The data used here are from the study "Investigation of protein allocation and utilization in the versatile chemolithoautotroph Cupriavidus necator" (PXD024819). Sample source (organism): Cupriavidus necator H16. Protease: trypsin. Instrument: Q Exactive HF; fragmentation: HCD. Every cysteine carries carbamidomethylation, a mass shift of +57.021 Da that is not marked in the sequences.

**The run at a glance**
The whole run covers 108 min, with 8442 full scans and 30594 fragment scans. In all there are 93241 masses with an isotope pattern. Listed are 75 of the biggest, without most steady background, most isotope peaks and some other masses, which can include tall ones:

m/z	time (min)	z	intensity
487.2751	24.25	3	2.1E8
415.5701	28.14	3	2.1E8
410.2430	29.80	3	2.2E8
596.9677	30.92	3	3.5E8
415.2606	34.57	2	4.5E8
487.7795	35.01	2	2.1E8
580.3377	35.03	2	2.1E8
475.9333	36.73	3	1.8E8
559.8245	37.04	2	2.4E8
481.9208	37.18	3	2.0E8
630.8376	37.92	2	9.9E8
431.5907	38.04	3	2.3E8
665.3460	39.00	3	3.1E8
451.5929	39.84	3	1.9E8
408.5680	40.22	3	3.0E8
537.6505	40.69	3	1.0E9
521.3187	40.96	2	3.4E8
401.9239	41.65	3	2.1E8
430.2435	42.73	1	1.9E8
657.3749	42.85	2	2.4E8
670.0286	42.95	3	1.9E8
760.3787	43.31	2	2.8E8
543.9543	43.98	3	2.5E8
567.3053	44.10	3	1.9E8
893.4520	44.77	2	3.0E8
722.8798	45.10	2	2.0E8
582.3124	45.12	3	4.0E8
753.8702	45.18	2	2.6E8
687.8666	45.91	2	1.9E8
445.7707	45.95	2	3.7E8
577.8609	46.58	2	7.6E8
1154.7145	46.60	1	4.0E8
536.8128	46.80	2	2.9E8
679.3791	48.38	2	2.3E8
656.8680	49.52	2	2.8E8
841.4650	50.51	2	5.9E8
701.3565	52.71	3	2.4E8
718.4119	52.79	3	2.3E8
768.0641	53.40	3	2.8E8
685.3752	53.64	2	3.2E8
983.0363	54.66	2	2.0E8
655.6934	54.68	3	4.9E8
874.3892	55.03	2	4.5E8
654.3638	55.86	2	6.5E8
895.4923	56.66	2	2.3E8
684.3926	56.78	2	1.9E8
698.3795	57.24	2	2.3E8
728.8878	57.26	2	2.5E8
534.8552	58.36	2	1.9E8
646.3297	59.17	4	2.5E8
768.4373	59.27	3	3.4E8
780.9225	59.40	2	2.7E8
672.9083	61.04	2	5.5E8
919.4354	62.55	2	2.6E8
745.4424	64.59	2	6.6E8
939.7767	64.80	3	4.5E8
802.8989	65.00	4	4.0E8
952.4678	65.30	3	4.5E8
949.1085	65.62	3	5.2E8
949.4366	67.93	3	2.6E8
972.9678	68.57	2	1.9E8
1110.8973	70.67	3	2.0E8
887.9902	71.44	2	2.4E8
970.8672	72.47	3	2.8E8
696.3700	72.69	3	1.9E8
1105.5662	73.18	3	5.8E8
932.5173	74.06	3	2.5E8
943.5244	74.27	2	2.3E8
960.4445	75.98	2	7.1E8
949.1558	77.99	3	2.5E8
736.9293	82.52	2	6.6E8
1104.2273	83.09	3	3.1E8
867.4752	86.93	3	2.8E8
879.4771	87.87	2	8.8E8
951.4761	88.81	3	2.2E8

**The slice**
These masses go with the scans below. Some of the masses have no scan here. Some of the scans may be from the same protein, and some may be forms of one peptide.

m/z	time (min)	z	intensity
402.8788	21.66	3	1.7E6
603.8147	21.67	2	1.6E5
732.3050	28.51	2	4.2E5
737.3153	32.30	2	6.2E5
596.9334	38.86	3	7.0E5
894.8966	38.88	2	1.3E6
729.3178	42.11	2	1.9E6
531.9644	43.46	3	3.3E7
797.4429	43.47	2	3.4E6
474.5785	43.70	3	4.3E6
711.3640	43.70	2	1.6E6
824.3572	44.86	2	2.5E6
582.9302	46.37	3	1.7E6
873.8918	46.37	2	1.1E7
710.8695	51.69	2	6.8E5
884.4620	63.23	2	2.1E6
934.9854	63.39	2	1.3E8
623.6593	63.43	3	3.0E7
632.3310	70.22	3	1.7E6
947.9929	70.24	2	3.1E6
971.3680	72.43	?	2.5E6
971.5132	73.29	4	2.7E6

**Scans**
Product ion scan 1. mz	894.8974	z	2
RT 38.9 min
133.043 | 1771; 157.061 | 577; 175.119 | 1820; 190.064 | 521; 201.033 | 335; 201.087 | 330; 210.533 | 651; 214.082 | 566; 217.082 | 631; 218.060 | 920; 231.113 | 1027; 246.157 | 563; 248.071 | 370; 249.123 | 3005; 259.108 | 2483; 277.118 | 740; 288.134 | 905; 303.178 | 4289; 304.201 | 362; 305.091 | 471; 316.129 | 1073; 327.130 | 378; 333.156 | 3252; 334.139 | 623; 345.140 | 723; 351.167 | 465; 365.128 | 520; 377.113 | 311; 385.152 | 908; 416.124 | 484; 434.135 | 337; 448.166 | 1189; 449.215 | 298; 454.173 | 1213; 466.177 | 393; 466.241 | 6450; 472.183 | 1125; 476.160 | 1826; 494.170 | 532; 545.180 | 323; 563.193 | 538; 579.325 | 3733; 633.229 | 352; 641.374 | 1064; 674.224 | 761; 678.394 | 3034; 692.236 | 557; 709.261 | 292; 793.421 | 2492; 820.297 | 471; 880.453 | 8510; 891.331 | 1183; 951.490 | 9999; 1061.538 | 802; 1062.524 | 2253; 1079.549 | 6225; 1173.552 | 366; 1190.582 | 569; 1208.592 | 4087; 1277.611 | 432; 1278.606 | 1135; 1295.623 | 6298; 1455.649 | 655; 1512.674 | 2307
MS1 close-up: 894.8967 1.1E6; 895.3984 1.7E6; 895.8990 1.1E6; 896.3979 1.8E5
ID: EFGCSEQASDVIYGAR
Confidence: 0.99
Peak annotations:
  951.49 y9
  880.45 y8
  466.24 y4
  1295.62 y12
  1079.55 y10
  303.18 y3
  1208.59 y11
  579.33 y5
  678.39 y6
  249.12 a2
  793.42 y7
  259.11 b2-H2O
  1512.67 y14
  1062.52 y10-NH3
  476.16 b4-H2O
  175.12 y1
  133.04 Imm-C(cam)
  891.33 b8-H2O
  1278.61 y12-NH3
  316.13 b3-H2O
  218.06 internal GC
  1061.54 y10-H2O
  277.12 b2
  345.14 internal SEQ
  1455.65 y13
  217.08 internal SE
  334.14 b3
  1190.58 y11-H2O
  246.16 y2
  692.24 b6-H2O
  563.19 b5-H2O
  494.17 b4
  190.06 internal GC-CO
  365.13 internal FGC
  305.09 internal GCS
  820.30 b7-H2O
  1277.61 y12-H2O
  466.18 a4
  327.13 internal SEQ-H2O
  248.07 internal CS
  434.14 internal GCSE
  377.11 internal CSE
  449.22 y4-NH3

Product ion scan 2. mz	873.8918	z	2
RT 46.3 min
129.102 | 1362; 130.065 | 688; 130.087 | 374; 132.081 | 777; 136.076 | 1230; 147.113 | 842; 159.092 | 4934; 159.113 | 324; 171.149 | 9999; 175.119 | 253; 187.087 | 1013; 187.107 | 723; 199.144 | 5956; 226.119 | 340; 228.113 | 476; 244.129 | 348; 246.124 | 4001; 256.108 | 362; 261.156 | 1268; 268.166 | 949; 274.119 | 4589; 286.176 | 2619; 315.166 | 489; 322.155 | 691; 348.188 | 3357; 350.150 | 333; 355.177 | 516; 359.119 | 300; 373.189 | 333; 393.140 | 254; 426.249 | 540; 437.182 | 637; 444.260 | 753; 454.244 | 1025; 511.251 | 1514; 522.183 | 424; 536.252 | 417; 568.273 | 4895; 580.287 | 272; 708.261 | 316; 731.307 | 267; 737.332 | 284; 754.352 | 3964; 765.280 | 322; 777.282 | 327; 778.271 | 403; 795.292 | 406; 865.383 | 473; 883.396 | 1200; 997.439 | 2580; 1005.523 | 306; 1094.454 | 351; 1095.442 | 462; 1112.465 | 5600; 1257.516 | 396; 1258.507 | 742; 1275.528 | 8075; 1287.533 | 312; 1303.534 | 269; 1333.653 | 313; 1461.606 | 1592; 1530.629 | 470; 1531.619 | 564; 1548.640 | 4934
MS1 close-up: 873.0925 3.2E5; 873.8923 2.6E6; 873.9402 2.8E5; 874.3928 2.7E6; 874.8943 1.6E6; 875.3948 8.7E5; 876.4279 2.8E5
ID: VVSWYDNEWGYSNK
Confidence: 0.99
Peak annotations:
  171.15 a2
  1275.53 y10
  199.14 b2
  1112.47 y9
  159.09 Imm-W
  1548.64 y12
  568.27 y5
  274.12 internal SW
  246.12 internal SW-CO
  754.35 y6
  348.19 y3
  286.18 b3
  997.44 y8
  1461.61 y11
  511.25 y4
  129.10 y1-H2O
  261.16 y2
  136.08 Imm-Y
  883.40 y7
  454.24 b4-H2O
  268.17 b3-H2O
  147.11 y1
  1258.51 y10-NH3
  187.11 internal VS
  322.16 internal WY-CO
  437.18 internal SWY
  1531.62 y12-NH3
  355.18 internal VSW-H2O
  865.38 precursor-NH3++
  1530.63 y12-H2O
  1095.44 y9-NH3
  522.18 internal YDNE
  536.25 internal VSWY
  1257.52 y10-H2O
  130.09 y1-NH3
  256.11 internal SW-H2O
  1094.45 y9-H2O
  244.13 y2-NH3
  373.19 internal VSW
  350.15 internal WY
  159.11 internal VS-CO
  359.12 internal DNE
  737.33 y6-NH3
  731.31 y11++
  393.14 internal YDN

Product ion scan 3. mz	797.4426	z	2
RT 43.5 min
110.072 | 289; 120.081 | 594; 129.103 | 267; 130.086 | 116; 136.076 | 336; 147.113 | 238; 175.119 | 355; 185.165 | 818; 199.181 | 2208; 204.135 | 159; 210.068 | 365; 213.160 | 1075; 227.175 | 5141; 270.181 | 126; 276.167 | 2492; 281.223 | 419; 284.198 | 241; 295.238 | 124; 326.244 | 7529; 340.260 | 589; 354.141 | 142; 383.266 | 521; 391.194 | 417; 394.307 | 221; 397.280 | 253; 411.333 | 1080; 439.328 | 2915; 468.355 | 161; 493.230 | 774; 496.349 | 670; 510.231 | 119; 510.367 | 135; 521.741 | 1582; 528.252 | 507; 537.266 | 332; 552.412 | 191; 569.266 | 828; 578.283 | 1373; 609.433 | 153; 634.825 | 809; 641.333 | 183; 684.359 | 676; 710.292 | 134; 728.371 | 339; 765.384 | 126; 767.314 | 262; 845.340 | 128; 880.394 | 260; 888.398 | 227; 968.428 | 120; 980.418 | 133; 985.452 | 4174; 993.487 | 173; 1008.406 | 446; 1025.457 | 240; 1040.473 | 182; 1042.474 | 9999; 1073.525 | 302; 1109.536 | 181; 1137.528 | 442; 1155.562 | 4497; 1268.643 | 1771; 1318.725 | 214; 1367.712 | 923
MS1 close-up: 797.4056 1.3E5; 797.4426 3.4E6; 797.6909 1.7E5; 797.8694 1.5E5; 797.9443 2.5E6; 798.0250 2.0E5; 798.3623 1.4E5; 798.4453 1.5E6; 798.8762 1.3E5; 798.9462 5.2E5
ID: LIVIIGPCSIHDTR
Confidence: 0.99
Peak annotations:
  1042.47 y9
  326.24 b3
  227.18 b2
  1155.56 y10
  985.45 y8
  439.33 b4
  276.17 y2
  199.18 a2
  1268.64 y11
  521.74 y9++
  578.28 y10++
  411.33 a4
  213.16 internal IV
  1367.71 y12
  185.17 internal IV-CO
  634.83 y11++
  493.23 y8++
  684.36 y12++
  383.27 internal VIIG
  528.25 y4
  391.19 y3
  175.12 y1
  728.37 y6
  110.07 Imm-H
  284.20 internal IIG
  1025.46 y9-NH3
  888.40 y7
  1318.73 b12
  552.41 b5
  641.33 y5
  609.43 b6
  354.14 internal HDT
  710.29 internal PCSIHD
  968.43 y8-NH3

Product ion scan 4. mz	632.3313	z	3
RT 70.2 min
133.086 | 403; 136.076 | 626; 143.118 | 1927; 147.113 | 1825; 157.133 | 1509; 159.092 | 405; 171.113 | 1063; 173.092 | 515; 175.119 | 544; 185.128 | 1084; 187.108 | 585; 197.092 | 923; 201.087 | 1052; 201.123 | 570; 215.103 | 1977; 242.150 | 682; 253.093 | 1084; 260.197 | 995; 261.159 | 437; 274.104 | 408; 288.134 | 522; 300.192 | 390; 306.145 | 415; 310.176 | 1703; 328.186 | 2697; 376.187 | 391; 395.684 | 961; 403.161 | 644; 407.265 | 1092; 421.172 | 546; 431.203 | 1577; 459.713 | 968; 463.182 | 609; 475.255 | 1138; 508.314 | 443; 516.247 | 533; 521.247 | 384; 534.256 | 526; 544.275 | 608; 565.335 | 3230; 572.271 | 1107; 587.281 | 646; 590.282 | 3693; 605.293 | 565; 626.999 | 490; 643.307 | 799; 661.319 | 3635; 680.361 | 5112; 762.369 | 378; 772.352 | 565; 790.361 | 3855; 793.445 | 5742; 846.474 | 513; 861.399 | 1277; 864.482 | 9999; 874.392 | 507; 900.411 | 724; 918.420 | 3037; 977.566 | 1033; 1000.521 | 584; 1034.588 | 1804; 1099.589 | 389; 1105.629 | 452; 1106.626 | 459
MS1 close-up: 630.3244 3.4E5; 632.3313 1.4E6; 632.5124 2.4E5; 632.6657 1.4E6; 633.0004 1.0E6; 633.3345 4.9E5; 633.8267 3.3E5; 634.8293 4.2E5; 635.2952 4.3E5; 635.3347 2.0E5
ID: (+26.02)-TSIFDAEAGIALDGTFIK
Confidence: 0.90
Peak annotations:
  864.48 y8
  793.45 y7
  680.36 y6
  790.36 b7
  590.28 b5
  661.32 b6
  565.34 y5
  918.42 b9
  328.19 b3
  215.10 b2
  143.12 internal GI-CO
  147.11 y1
  1034.59 y10
  310.18 b3-H2O
  157.13 internal IA-CO
  861.40 b8
  475.26 b4
  572.27 b5-H2O
  407.27 y3
  185.13 internal IA
  171.11 internal GI
  201.09 internal AE
  977.57 y9
  260.20 y2
  197.09 b2-H2O
  643.31 b6-H2O
  900.41 b9-H2O
  242.15 internal AGI
  463.18 internal FDAE
  187.11 a2
  201.12 internal SI
  772.35 b7-H2O
  421.17 internal DGTF
  288.13 internal GTF-H2O
  173.09 internal AE-CO
  846.47 y8-H2O
  1106.63 y11 13C
  1105.63 y11
  508.31 y4
  261.16 internal IF
  306.15 internal GTF
  274.10 internal DGT
  376.19 internal IFD
  300.19 a3
  762.37 a7

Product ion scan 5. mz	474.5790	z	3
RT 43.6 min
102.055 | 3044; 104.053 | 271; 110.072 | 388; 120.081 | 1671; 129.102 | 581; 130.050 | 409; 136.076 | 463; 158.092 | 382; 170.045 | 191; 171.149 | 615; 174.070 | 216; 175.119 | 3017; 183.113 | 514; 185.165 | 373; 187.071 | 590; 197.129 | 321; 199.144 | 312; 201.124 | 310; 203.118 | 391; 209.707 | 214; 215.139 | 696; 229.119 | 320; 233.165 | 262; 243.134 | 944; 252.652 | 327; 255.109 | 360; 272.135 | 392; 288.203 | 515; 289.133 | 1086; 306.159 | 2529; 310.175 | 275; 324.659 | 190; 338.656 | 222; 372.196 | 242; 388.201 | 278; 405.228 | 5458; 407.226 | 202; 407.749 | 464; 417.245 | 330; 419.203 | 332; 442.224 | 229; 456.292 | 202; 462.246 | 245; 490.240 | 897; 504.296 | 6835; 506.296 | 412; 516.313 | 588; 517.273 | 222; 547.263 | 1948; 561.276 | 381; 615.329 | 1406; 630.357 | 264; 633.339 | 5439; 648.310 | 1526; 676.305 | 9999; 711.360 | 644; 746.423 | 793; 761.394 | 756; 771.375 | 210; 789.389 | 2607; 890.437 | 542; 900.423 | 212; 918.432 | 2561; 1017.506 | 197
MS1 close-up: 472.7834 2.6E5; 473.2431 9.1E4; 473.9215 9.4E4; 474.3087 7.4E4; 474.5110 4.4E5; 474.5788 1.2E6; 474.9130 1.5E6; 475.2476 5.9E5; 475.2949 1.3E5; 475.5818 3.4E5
ID: DRFAGELEVVMR
Confidence: 0.99
Peak annotations:
  676.31 b6
  504.30 y4
  405.23 y3
  633.34 y5
  102.06 Imm-E
  175.12 y1
  789.39 b7
  918.43 b8
  306.16 y2
  547.26 b5
  120.08 Imm-F
  648.31 a6
  615.33 y5-H2O
  289.13 y2-NH3
  243.13 internal EL
  490.24 b4
  746.42 y6
  761.39 a7
  215.14 internal EL-CO
  711.36 precursor++
  171.15 internal VV-CO
  187.07 internal GE
  890.44 a8
  272.14 b2
  203.12 y3++
  158.09 y1-NH3
  255.11 b2-NH3
  419.20 b3
  252.65 y4++
  229.12 internal EV
  199.14 internal VV
  201.12 internal EV-CO
  388.20 y3-NH3
  104.05 Imm-M
  462.25 a4
  338.66 b6++
  900.42 b8-H2O
  771.38 b7-H2O
  1017.51 b9

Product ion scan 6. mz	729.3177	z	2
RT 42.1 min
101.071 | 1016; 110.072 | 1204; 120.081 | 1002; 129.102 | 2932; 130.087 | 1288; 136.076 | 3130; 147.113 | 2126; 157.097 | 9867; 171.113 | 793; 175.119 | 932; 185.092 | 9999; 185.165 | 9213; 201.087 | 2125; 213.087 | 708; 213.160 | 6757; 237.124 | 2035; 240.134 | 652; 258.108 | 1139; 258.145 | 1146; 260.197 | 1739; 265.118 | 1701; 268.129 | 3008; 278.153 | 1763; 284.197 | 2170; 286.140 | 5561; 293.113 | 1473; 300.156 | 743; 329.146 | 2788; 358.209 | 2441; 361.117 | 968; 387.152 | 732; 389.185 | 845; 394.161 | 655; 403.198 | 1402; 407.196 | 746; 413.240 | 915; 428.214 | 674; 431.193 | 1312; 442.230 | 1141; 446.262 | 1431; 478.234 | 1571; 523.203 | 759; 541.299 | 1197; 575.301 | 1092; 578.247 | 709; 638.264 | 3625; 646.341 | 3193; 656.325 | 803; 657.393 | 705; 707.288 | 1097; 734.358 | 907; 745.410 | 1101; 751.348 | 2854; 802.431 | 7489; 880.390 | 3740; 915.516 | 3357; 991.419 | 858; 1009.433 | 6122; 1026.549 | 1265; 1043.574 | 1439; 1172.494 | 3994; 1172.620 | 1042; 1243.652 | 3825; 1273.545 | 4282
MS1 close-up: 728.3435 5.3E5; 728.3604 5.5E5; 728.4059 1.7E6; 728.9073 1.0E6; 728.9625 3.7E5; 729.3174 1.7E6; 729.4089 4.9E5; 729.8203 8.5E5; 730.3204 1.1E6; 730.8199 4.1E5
ID: (+26.02)-SATYEEICAEMK
Confidence: 0.75
Peak annotations:
  185.09 b2
  157.10 a2
  1009.43 y8
  286.14 b3
  1273.55 y10
  1172.49 y9
  880.39 y7
  638.26 y5
  136.08 Imm-Y
  268.13 b3-H2O
  129.10 y1-H2O
  751.35 y6
  147.11 y1
  201.09 internal AE
  237.12 internal TY-CO
  278.15 y2
  265.12 internal TY
  478.23 y4
  293.11 internal YE
  431.19 b4-H2O
  130.09 y1-NH3
  258.15 a3
  707.29 b6
  361.12 internal CAE
  991.42 y8-H2O
  389.19 y3-H2O
  523.20 internal TYEE
  407.20 y3
  578.25 b5
  394.16 internal TYE

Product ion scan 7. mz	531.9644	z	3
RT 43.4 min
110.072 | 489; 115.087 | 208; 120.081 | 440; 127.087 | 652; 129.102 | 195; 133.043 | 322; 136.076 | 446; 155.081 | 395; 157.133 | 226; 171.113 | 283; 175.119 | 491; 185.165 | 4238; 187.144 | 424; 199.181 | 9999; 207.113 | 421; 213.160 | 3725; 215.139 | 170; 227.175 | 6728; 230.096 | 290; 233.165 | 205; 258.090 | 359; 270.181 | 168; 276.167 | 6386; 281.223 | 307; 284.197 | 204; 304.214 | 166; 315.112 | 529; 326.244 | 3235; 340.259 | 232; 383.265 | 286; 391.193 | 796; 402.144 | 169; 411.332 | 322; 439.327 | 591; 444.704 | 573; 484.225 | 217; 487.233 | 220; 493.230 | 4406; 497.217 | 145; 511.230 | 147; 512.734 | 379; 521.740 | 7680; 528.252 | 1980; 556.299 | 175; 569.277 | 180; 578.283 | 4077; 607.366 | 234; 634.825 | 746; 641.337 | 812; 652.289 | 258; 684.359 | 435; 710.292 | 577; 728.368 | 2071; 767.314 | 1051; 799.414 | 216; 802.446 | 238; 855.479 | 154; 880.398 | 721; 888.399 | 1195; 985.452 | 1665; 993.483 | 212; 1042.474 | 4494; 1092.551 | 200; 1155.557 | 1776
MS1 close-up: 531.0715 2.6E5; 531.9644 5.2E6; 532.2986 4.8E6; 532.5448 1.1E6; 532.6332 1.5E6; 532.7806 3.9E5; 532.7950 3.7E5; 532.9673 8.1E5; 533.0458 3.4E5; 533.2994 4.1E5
The same neutral mass as scan 3, in a different charge state and at about the same time. Shared peaks include that scan's y8, y8++, y9, y9++, y10, y10++, y11++ and y12++.
ID: LIVIIGPCSIHDTR
Confidence: 0.99
Peak annotations:
  199.18 a2
  521.74 y9++
  227.18 b2
  276.17 y2
  1042.47 y9
  493.23 y8++
  185.17 internal IV-CO
  578.28 y10++
  213.16 internal IV
  326.24 b3
  728.37 y6
  528.25 y4
  1155.56 y10
  985.45 y8
  888.40 y7
  641.34 y5
  391.19 y3
  634.83 y11++
  127.09 internal GP-CO
  439.33 b4
  710.29 internal PCSIHD
  444.70 y7++
  315.11 internal GPC
  175.12 y1
  110.07 Imm-H
  684.36 y12++
  155.08 internal GP
  512.73 y9-H2O++
  258.09 internal PC
  411.33 a4
  133.04 Imm-C(cam)
  230.10 internal PC-CO
  383.27 internal VIIG
  171.11 internal IG
  484.23 y8-H2O++
  284.20 internal IIG
  569.28 y10-H2O++
  402.14 internal GPCS
  511.23 y4-NH3

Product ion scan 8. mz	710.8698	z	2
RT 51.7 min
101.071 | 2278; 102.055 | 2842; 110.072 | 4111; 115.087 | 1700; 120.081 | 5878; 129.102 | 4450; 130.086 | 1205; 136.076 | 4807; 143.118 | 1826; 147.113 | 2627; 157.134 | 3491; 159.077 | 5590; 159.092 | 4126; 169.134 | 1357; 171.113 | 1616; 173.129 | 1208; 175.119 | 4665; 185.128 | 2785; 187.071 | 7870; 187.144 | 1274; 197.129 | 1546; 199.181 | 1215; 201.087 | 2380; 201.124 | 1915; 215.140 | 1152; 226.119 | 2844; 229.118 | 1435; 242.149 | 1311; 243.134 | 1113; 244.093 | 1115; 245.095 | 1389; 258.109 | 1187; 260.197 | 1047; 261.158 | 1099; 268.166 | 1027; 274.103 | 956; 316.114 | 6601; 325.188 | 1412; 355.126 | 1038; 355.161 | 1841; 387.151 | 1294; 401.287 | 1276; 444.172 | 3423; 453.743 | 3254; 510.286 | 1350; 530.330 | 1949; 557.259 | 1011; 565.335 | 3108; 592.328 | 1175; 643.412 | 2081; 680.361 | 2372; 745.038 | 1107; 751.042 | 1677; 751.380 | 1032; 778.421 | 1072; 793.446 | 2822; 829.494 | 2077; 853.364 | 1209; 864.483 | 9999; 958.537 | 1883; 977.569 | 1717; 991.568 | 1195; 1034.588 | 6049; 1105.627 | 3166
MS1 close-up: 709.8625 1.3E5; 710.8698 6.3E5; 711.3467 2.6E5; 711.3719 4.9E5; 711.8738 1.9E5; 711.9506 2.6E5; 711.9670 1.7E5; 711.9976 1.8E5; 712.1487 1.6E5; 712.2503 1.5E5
Compared with scan 4, this peptide measures about 474.25 Da lighter. The peaks in common include that scan's y2, y5, y6, y7, y8, y9, y10 and y11. Shifted by that mass: that scan's b6 to 187.07 (b2 here), b7 to 316.11 (b3 here), b8 to 387.15 (b4 here), b9 to 444.17 (b5 here).
ID: DAEAGIALDGTFIK
Confidence: 0.99
Peak annotations:
  864.48 y8
  187.07 b2
  316.11 b3
  1034.59 y10
  120.08 Imm-F
  159.08 a2
  129.10 y1-H2O
  157.13 internal IA-CO
  444.17 b5
  1105.63 y11
  565.34 y5
  102.06 Imm-E
  793.45 y7
  185.13 internal IA
  147.11 y1
  201.09 internal AE
  680.36 y6
  201.12 internal LD-CO
  143.12 internal GI-CO
  977.57 y9
  171.11 internal GI
  229.12 internal LD
  242.15 internal AGI
  387.15 b4
  130.09 y1-NH3
  258.11 internal EAG
  261.16 internal FI
  260.20 y2
  557.26 b6
  274.10 internal DGT

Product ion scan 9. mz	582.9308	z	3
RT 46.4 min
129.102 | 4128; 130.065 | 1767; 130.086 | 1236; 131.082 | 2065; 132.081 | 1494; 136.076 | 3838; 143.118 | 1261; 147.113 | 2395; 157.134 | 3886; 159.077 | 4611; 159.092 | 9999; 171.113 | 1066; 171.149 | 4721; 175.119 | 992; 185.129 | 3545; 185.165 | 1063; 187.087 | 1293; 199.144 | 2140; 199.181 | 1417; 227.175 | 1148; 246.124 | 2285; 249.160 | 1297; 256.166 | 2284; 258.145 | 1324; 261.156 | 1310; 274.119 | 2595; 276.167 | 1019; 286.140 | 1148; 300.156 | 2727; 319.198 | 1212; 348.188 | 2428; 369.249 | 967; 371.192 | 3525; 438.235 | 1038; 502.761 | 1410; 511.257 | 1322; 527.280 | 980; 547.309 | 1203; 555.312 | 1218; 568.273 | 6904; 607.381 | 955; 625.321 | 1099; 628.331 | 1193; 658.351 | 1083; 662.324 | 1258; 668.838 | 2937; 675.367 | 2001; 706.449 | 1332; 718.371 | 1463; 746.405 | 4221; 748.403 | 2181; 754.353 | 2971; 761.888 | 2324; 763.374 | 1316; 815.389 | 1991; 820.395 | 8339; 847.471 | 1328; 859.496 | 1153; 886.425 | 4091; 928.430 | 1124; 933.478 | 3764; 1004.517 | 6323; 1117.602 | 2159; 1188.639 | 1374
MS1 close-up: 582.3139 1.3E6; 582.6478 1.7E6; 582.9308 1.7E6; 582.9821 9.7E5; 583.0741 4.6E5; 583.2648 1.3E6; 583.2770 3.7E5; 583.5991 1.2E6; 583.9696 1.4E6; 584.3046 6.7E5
The same neutral mass as scan 2, at another charge and at about the same time. Shared peaks include scan 2's b2, y1, y2, y3, y4, y5 and y6.
ID: VVSWYDNEWGYSNK
Confidence: 0.99
Peak annotations:
  159.09 Imm-W
  568.27 y5
  171.15 a2
  129.10 y1-H2O
  136.08 Imm-Y
  754.35 y6
  348.19 y3
  147.11 y1
  199.14 b2
  131.08 y2++
  511.26 y4
  261.16 y2
  130.09 y1-NH3
Probable co-eluting peptide: TGVDALAIAIGTSHGAYK (3+), giving b2 159.08, b3 258.15, y4 438.24, b7 628.33, y6 662.32, y7 763.37, y8 820.40, y9 933.48, y10 1004.52, y11 1117.60, y12 1188.64

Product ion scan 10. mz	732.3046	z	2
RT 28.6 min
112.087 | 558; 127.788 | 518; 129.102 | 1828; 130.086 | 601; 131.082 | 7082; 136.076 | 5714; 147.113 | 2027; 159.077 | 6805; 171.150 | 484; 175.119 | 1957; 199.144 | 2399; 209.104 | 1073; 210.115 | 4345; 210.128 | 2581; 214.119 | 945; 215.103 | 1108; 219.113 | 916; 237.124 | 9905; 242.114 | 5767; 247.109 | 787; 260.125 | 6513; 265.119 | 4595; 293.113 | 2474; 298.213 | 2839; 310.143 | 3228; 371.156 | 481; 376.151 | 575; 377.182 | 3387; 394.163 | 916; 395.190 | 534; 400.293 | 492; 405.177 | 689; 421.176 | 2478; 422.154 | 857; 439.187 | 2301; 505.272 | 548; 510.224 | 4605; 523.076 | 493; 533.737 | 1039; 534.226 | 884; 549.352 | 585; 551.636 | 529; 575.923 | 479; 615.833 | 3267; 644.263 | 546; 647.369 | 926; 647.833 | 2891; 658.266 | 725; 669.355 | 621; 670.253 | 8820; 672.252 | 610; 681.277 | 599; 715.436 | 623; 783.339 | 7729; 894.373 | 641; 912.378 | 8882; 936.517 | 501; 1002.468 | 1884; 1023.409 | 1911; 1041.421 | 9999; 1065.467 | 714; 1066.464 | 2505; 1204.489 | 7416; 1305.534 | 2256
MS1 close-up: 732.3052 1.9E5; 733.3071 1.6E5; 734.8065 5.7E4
ID: SATYEEICAEM(+31.99)K
Confidence: 0.90
Peak annotations:
  1041.42 y8
  237.12 internal TY-CO
  912.38 y7
  670.25 y5
  783.34 y6
  1204.49 y9
  131.08 a2
  159.08 b2
  260.13 b3
  242.11 b3-H2O
  136.08 Imm-Y
  510.22 y4
  265.12 internal TY
  310.14 y2
  421.18 y3-H2O
  293.11 internal YE
  439.19 y3
  1305.53 y10
  147.11 y1
  1023.41 y8-H2O
  129.10 y1-H2O
  394.16 internal TYE
  534.23 b5-H2O
  422.15 internal YEE
  247.11 internal TY-H2O
  405.18 b4-H2O
  894.37 y7-H2O
  130.09 y1-NH3
  681.28 b6
  376.15 internal TYE-H2O
  644.26 y10-H2O++

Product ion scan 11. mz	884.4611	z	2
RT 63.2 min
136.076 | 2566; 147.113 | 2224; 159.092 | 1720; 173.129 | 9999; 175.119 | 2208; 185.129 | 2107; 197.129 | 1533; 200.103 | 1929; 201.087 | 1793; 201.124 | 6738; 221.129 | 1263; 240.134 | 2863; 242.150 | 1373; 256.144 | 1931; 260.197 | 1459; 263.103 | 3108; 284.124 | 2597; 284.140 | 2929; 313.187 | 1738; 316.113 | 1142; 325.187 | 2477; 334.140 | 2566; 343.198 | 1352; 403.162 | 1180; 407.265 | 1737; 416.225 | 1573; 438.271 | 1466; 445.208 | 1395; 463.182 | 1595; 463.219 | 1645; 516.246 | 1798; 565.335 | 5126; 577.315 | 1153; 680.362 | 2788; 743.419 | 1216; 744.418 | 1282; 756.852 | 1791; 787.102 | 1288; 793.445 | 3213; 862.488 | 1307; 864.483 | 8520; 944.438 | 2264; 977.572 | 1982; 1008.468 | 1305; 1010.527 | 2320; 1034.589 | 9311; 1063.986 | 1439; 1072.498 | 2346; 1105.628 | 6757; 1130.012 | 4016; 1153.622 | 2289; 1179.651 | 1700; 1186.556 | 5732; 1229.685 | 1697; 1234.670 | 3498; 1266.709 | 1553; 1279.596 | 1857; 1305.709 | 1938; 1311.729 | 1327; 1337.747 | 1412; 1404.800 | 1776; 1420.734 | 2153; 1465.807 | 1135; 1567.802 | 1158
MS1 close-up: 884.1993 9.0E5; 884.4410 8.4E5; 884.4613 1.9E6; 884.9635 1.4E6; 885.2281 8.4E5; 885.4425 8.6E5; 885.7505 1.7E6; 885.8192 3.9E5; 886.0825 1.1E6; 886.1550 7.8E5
Compared with scan 8, this peptide measures about 347.18 Da heavier. The peaks in common include that scan's y2, y5, y6, y7, y8, y9, y10 and y11.
ID: SIFDAEAGIALDGTFIK
Confidence: 0.99
Peak annotations:
  173.13 a2
  1034.59 y10
  864.48 y8
  1105.63 y11
  201.12 b2
  565.34 y5
  1234.67 y12
  793.45 y7
  263.10 internal FD
  680.36 y6
  334.14 internal FDA
  147.11 y1
  1420.73 y14
  185.13 internal IA
  977.57 y9
  1305.71 y13
  516.25 b5-H2O
  201.09 internal AE
  313.19 internal AGIA
  407.27 y3
  463.22 b4
  463.18 internal FDAE
  260.20 y2
  445.21 b4-H2O
  242.15 internal AGI
  1567.80 y15
  316.11 internal DAE

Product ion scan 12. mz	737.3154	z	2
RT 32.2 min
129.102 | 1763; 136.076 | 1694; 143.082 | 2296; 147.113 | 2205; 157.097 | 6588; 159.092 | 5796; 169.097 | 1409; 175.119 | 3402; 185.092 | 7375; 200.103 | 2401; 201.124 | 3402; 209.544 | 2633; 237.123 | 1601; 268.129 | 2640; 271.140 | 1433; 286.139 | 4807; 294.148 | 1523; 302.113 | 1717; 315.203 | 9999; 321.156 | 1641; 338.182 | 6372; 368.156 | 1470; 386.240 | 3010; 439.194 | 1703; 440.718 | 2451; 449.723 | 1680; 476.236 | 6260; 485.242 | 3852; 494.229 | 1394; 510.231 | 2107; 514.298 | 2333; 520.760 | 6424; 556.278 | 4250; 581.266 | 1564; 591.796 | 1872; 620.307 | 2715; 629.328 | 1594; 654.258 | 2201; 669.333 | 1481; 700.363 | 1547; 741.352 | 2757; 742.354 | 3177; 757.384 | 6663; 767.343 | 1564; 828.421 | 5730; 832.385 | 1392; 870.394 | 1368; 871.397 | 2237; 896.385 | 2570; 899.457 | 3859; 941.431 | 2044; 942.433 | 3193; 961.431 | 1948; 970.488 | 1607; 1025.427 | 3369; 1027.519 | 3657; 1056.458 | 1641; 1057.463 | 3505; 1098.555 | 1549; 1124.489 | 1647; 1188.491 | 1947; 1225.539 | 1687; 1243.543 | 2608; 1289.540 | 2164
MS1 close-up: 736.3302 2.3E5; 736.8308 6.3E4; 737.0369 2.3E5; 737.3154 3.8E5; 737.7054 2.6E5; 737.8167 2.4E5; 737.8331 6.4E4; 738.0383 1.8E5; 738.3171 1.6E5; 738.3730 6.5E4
ID: (+26.02)-SATYEEICAEM(+15.99)K
Confidence: 0.60
Peak annotations:
  185.09 b2
  157.10 a2
  286.14 b3
  1025.43 y8
  268.13 b3-H2O
  896.39 y7
  147.11 y1
  654.26 y5
  1289.54 y10
  961.43 y8-CH4SO
  1188.49 y9
  129.10 y1-H2O
  136.08 Imm-Y
  1225.54 y10-CH4SO
  1124.49 y9-CH4SO
  767.34 y6
  294.15 y2
  494.23 y4
  832.39 y7-CH4SO

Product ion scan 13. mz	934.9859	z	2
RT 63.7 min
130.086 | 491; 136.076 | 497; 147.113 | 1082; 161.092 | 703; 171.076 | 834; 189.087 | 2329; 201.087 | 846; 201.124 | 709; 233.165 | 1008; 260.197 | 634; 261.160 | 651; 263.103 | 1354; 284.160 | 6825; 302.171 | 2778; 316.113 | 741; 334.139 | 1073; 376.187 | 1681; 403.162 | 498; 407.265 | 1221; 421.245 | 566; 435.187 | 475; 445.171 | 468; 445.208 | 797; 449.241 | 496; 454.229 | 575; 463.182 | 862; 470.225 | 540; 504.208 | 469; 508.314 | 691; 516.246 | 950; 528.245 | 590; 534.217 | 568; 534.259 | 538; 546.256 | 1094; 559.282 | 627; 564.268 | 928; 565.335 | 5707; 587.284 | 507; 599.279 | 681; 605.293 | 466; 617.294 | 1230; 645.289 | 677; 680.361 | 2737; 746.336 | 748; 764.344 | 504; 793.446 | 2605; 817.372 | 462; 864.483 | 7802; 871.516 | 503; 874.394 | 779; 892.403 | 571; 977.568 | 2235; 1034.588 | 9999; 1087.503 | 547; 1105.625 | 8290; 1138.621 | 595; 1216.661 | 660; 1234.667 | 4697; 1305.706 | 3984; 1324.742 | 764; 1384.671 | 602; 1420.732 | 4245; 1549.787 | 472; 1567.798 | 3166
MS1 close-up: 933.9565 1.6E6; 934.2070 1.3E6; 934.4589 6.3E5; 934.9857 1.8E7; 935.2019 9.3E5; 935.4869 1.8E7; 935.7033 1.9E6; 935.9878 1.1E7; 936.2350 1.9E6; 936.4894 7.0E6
Compared with scan 4, this peptide measures about 26.01 Da lighter. Shared peaks include that scan's y4, y5, y6, y7, y8, y9, y10 and y11. Shifted by that mass: that scan's b2 to 189.09, b3 to 302.17, b4 to 449.24, b5 to 564.27, b7 to 764.34.
ID: TSIFDAEAGIALDGTFIK
Confidence: 0.99
Peak annotations:
  1034.59 y10
  1105.63 y11
  864.48 y8
  284.16 b3-H2O
  565.34 y5
  1234.67 y12
  1420.73 y14
  1305.71 y13
  1567.80 y15
  302.17 b3
  680.36 y6
  793.45 y7
  189.09 b2
  977.57 y9
  376.19 internal IFD
  263.10 internal FD
  617.29 b6-H2O
  407.27 y3
  546.26 b5-H2O
  147.11 y1
  334.14 internal FDA
  233.17 internal IF-CO
  564.27 b5
  463.18 internal FDAE
  201.09 internal AE
  171.08 b2-H2O
  874.39 b9-H2O
  746.34 b7-H2O
  316.11 internal DAE
  201.12 internal SI
  161.09 a2
  508.31 y4
  1216.66 y12-H2O
  261.16 internal IF
  260.20 y2
  892.40 b9
  421.25 a4
  764.34 b7
  449.24 b4
  130.09 y1-NH3
  1549.79 y15-H2O
  817.37 b8-H2O

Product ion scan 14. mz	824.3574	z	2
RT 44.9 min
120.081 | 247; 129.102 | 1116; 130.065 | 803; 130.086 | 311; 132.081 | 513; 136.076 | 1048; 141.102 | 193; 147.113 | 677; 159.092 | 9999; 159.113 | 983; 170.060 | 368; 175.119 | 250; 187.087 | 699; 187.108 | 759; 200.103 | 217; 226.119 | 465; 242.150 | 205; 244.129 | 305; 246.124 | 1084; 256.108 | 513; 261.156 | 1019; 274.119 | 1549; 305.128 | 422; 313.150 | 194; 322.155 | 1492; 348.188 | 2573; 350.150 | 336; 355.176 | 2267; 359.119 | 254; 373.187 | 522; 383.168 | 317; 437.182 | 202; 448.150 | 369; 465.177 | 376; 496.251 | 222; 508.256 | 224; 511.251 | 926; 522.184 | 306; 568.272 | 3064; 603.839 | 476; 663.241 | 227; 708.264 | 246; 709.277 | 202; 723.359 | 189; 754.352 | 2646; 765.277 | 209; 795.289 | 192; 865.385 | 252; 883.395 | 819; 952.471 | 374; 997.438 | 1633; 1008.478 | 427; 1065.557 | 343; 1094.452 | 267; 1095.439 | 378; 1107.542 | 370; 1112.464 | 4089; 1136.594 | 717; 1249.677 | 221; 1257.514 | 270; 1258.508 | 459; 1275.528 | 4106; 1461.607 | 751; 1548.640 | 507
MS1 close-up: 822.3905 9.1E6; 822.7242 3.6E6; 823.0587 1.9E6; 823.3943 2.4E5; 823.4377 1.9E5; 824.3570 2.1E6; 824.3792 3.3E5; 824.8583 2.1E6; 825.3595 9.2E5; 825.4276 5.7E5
Against scan 2, this peptide measures about 99.07 Da lighter. Shared peaks include that scan's y5, y6, y7, y8, y9, y10, y11 and y12. Moved by the same mass: that scan's b3 to 187.11 (b2 here).
ID: VSWYDNEWGYSNK
Confidence: 0.99
Peak annotations:
  159.09 Imm-W
  1275.53 y10
  1112.46 y9
  568.27 y5
  754.35 y6
  348.19 y3
  355.18 b3-H2O
  997.44 y8
  274.12 internal SW
  322.16 internal WY-CO
  129.10 y1-H2O
  246.12 internal SW-CO
  136.08 Imm-Y
  261.16 y2
  159.11 a2
  511.25 y4
  883.40 y7
  187.11 b2
  1461.61 y11
  147.11 y1
  373.19 b3
  256.11 internal SW-H2O
  1548.64 y12
  1258.51 y10-NH3
  1095.44 y9-NH3
  465.18 internal WYD
  350.15 internal WY
  130.09 y1-NH3
  522.18 internal YDNE
  244.13 y2-NH3
  1257.51 y10-H2O
  1094.45 y9-H2O
  359.12 internal DNE
  865.39 y7-H2O
  437.18 internal SWY

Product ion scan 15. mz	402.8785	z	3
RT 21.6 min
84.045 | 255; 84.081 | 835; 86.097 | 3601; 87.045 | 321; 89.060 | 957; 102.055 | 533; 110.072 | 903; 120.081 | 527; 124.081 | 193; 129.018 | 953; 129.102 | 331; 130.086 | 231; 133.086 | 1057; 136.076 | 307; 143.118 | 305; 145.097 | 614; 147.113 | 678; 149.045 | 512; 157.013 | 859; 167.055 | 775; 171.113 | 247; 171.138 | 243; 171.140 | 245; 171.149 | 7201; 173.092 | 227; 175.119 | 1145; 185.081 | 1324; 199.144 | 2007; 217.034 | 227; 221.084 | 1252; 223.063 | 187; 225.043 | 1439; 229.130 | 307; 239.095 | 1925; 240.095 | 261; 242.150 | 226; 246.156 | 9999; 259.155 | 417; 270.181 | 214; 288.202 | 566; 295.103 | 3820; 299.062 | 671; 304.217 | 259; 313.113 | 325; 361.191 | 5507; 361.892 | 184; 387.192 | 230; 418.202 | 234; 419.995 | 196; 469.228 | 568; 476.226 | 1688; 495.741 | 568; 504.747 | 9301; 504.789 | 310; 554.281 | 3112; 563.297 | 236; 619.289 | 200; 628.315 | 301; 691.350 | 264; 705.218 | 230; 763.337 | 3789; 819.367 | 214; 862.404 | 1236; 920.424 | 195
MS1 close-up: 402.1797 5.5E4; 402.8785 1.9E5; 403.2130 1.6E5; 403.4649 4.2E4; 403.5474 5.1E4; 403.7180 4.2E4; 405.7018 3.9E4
ID: VVATDFRGDAR
Confidence: 0.99
Peak annotations:
  246.16 y2
  504.75 y9++
  171.15 a2
  361.19 y6++
  554.28 y10++
  199.14 b2
  476.23 internal DFRG
  175.12 y1
  145.10 internal AT-CO
  495.74 y9-H2O++
  469.23 y8++
  120.08 Imm-F
  229.13 y2-NH3
  143.12 internal VA-CO
  171.11 internal VA
  418.20 y4
  173.09 internal AT
  819.37 y7-NH3
  270.18 b3
  920.42 y8-NH3

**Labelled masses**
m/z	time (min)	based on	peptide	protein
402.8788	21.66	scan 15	VVATDFRGDAR	gapA
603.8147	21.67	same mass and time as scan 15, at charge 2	VVATDFRGDAR	gapA
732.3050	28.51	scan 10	SATYEEICAEM(+31.99)K	gapA
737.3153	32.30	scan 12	(+26.02)-SATYEEICAEM(+15.99)K (uncertain)	gapA, if the peptide is right
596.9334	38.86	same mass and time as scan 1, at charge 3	EFGCSEQASDVIYGAR	aroG
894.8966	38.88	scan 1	EFGCSEQASDVIYGAR	aroG
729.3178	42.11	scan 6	(+26.02)-SATYEEICAEMK (uncertain)	gapA, if the peptide is right
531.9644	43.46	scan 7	LIVIIGPCSIHDTR	aroG
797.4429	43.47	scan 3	LIVIIGPCSIHDTR	aroG
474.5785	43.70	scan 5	DRFAGELEVVMR	aroG
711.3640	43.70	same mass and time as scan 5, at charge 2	DRFAGELEVVMR	aroG
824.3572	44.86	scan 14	VSWYDNEWGYSNK	gapA
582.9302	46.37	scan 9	VVSWYDNEWGYSNK	gapA
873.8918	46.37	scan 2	VVSWYDNEWGYSNK	gapA
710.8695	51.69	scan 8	DAEAGIALDGTFIK	gapA
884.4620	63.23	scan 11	SIFDAEAGIALDGTFIK	gapA
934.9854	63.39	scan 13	TSIFDAEAGIALDGTFIK	gapA
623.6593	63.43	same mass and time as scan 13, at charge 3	TSIFDAEAGIALDGTFIK	gapA
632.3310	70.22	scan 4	(+26.02)-TSIFDAEAGIALDGTFIK	gapA
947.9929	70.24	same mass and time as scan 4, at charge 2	(+26.02)-TSIFDAEAGIALDGTFIK	gapA
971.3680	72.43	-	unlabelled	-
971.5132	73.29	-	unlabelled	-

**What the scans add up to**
- Scans 1, 3, 5 and 7: 3 peptides of Phospho-2-dehydro-3-deoxyheptonate aldolase (aroG, A0AAE5ZC10). These scans cover residues 26-41, 55-68 and 82-93 of its 360 residues.
- Scans 2, 4, 8, 9, 10, 11, 13, 14 and 15: 7 peptides of Glyceraldehyde-3-phosphate dehydrogenase (gapA, Q0K700). These scans cover residues 251-262 and 280-322 of its 332 residues. Scans 6 and 12 may belong here too.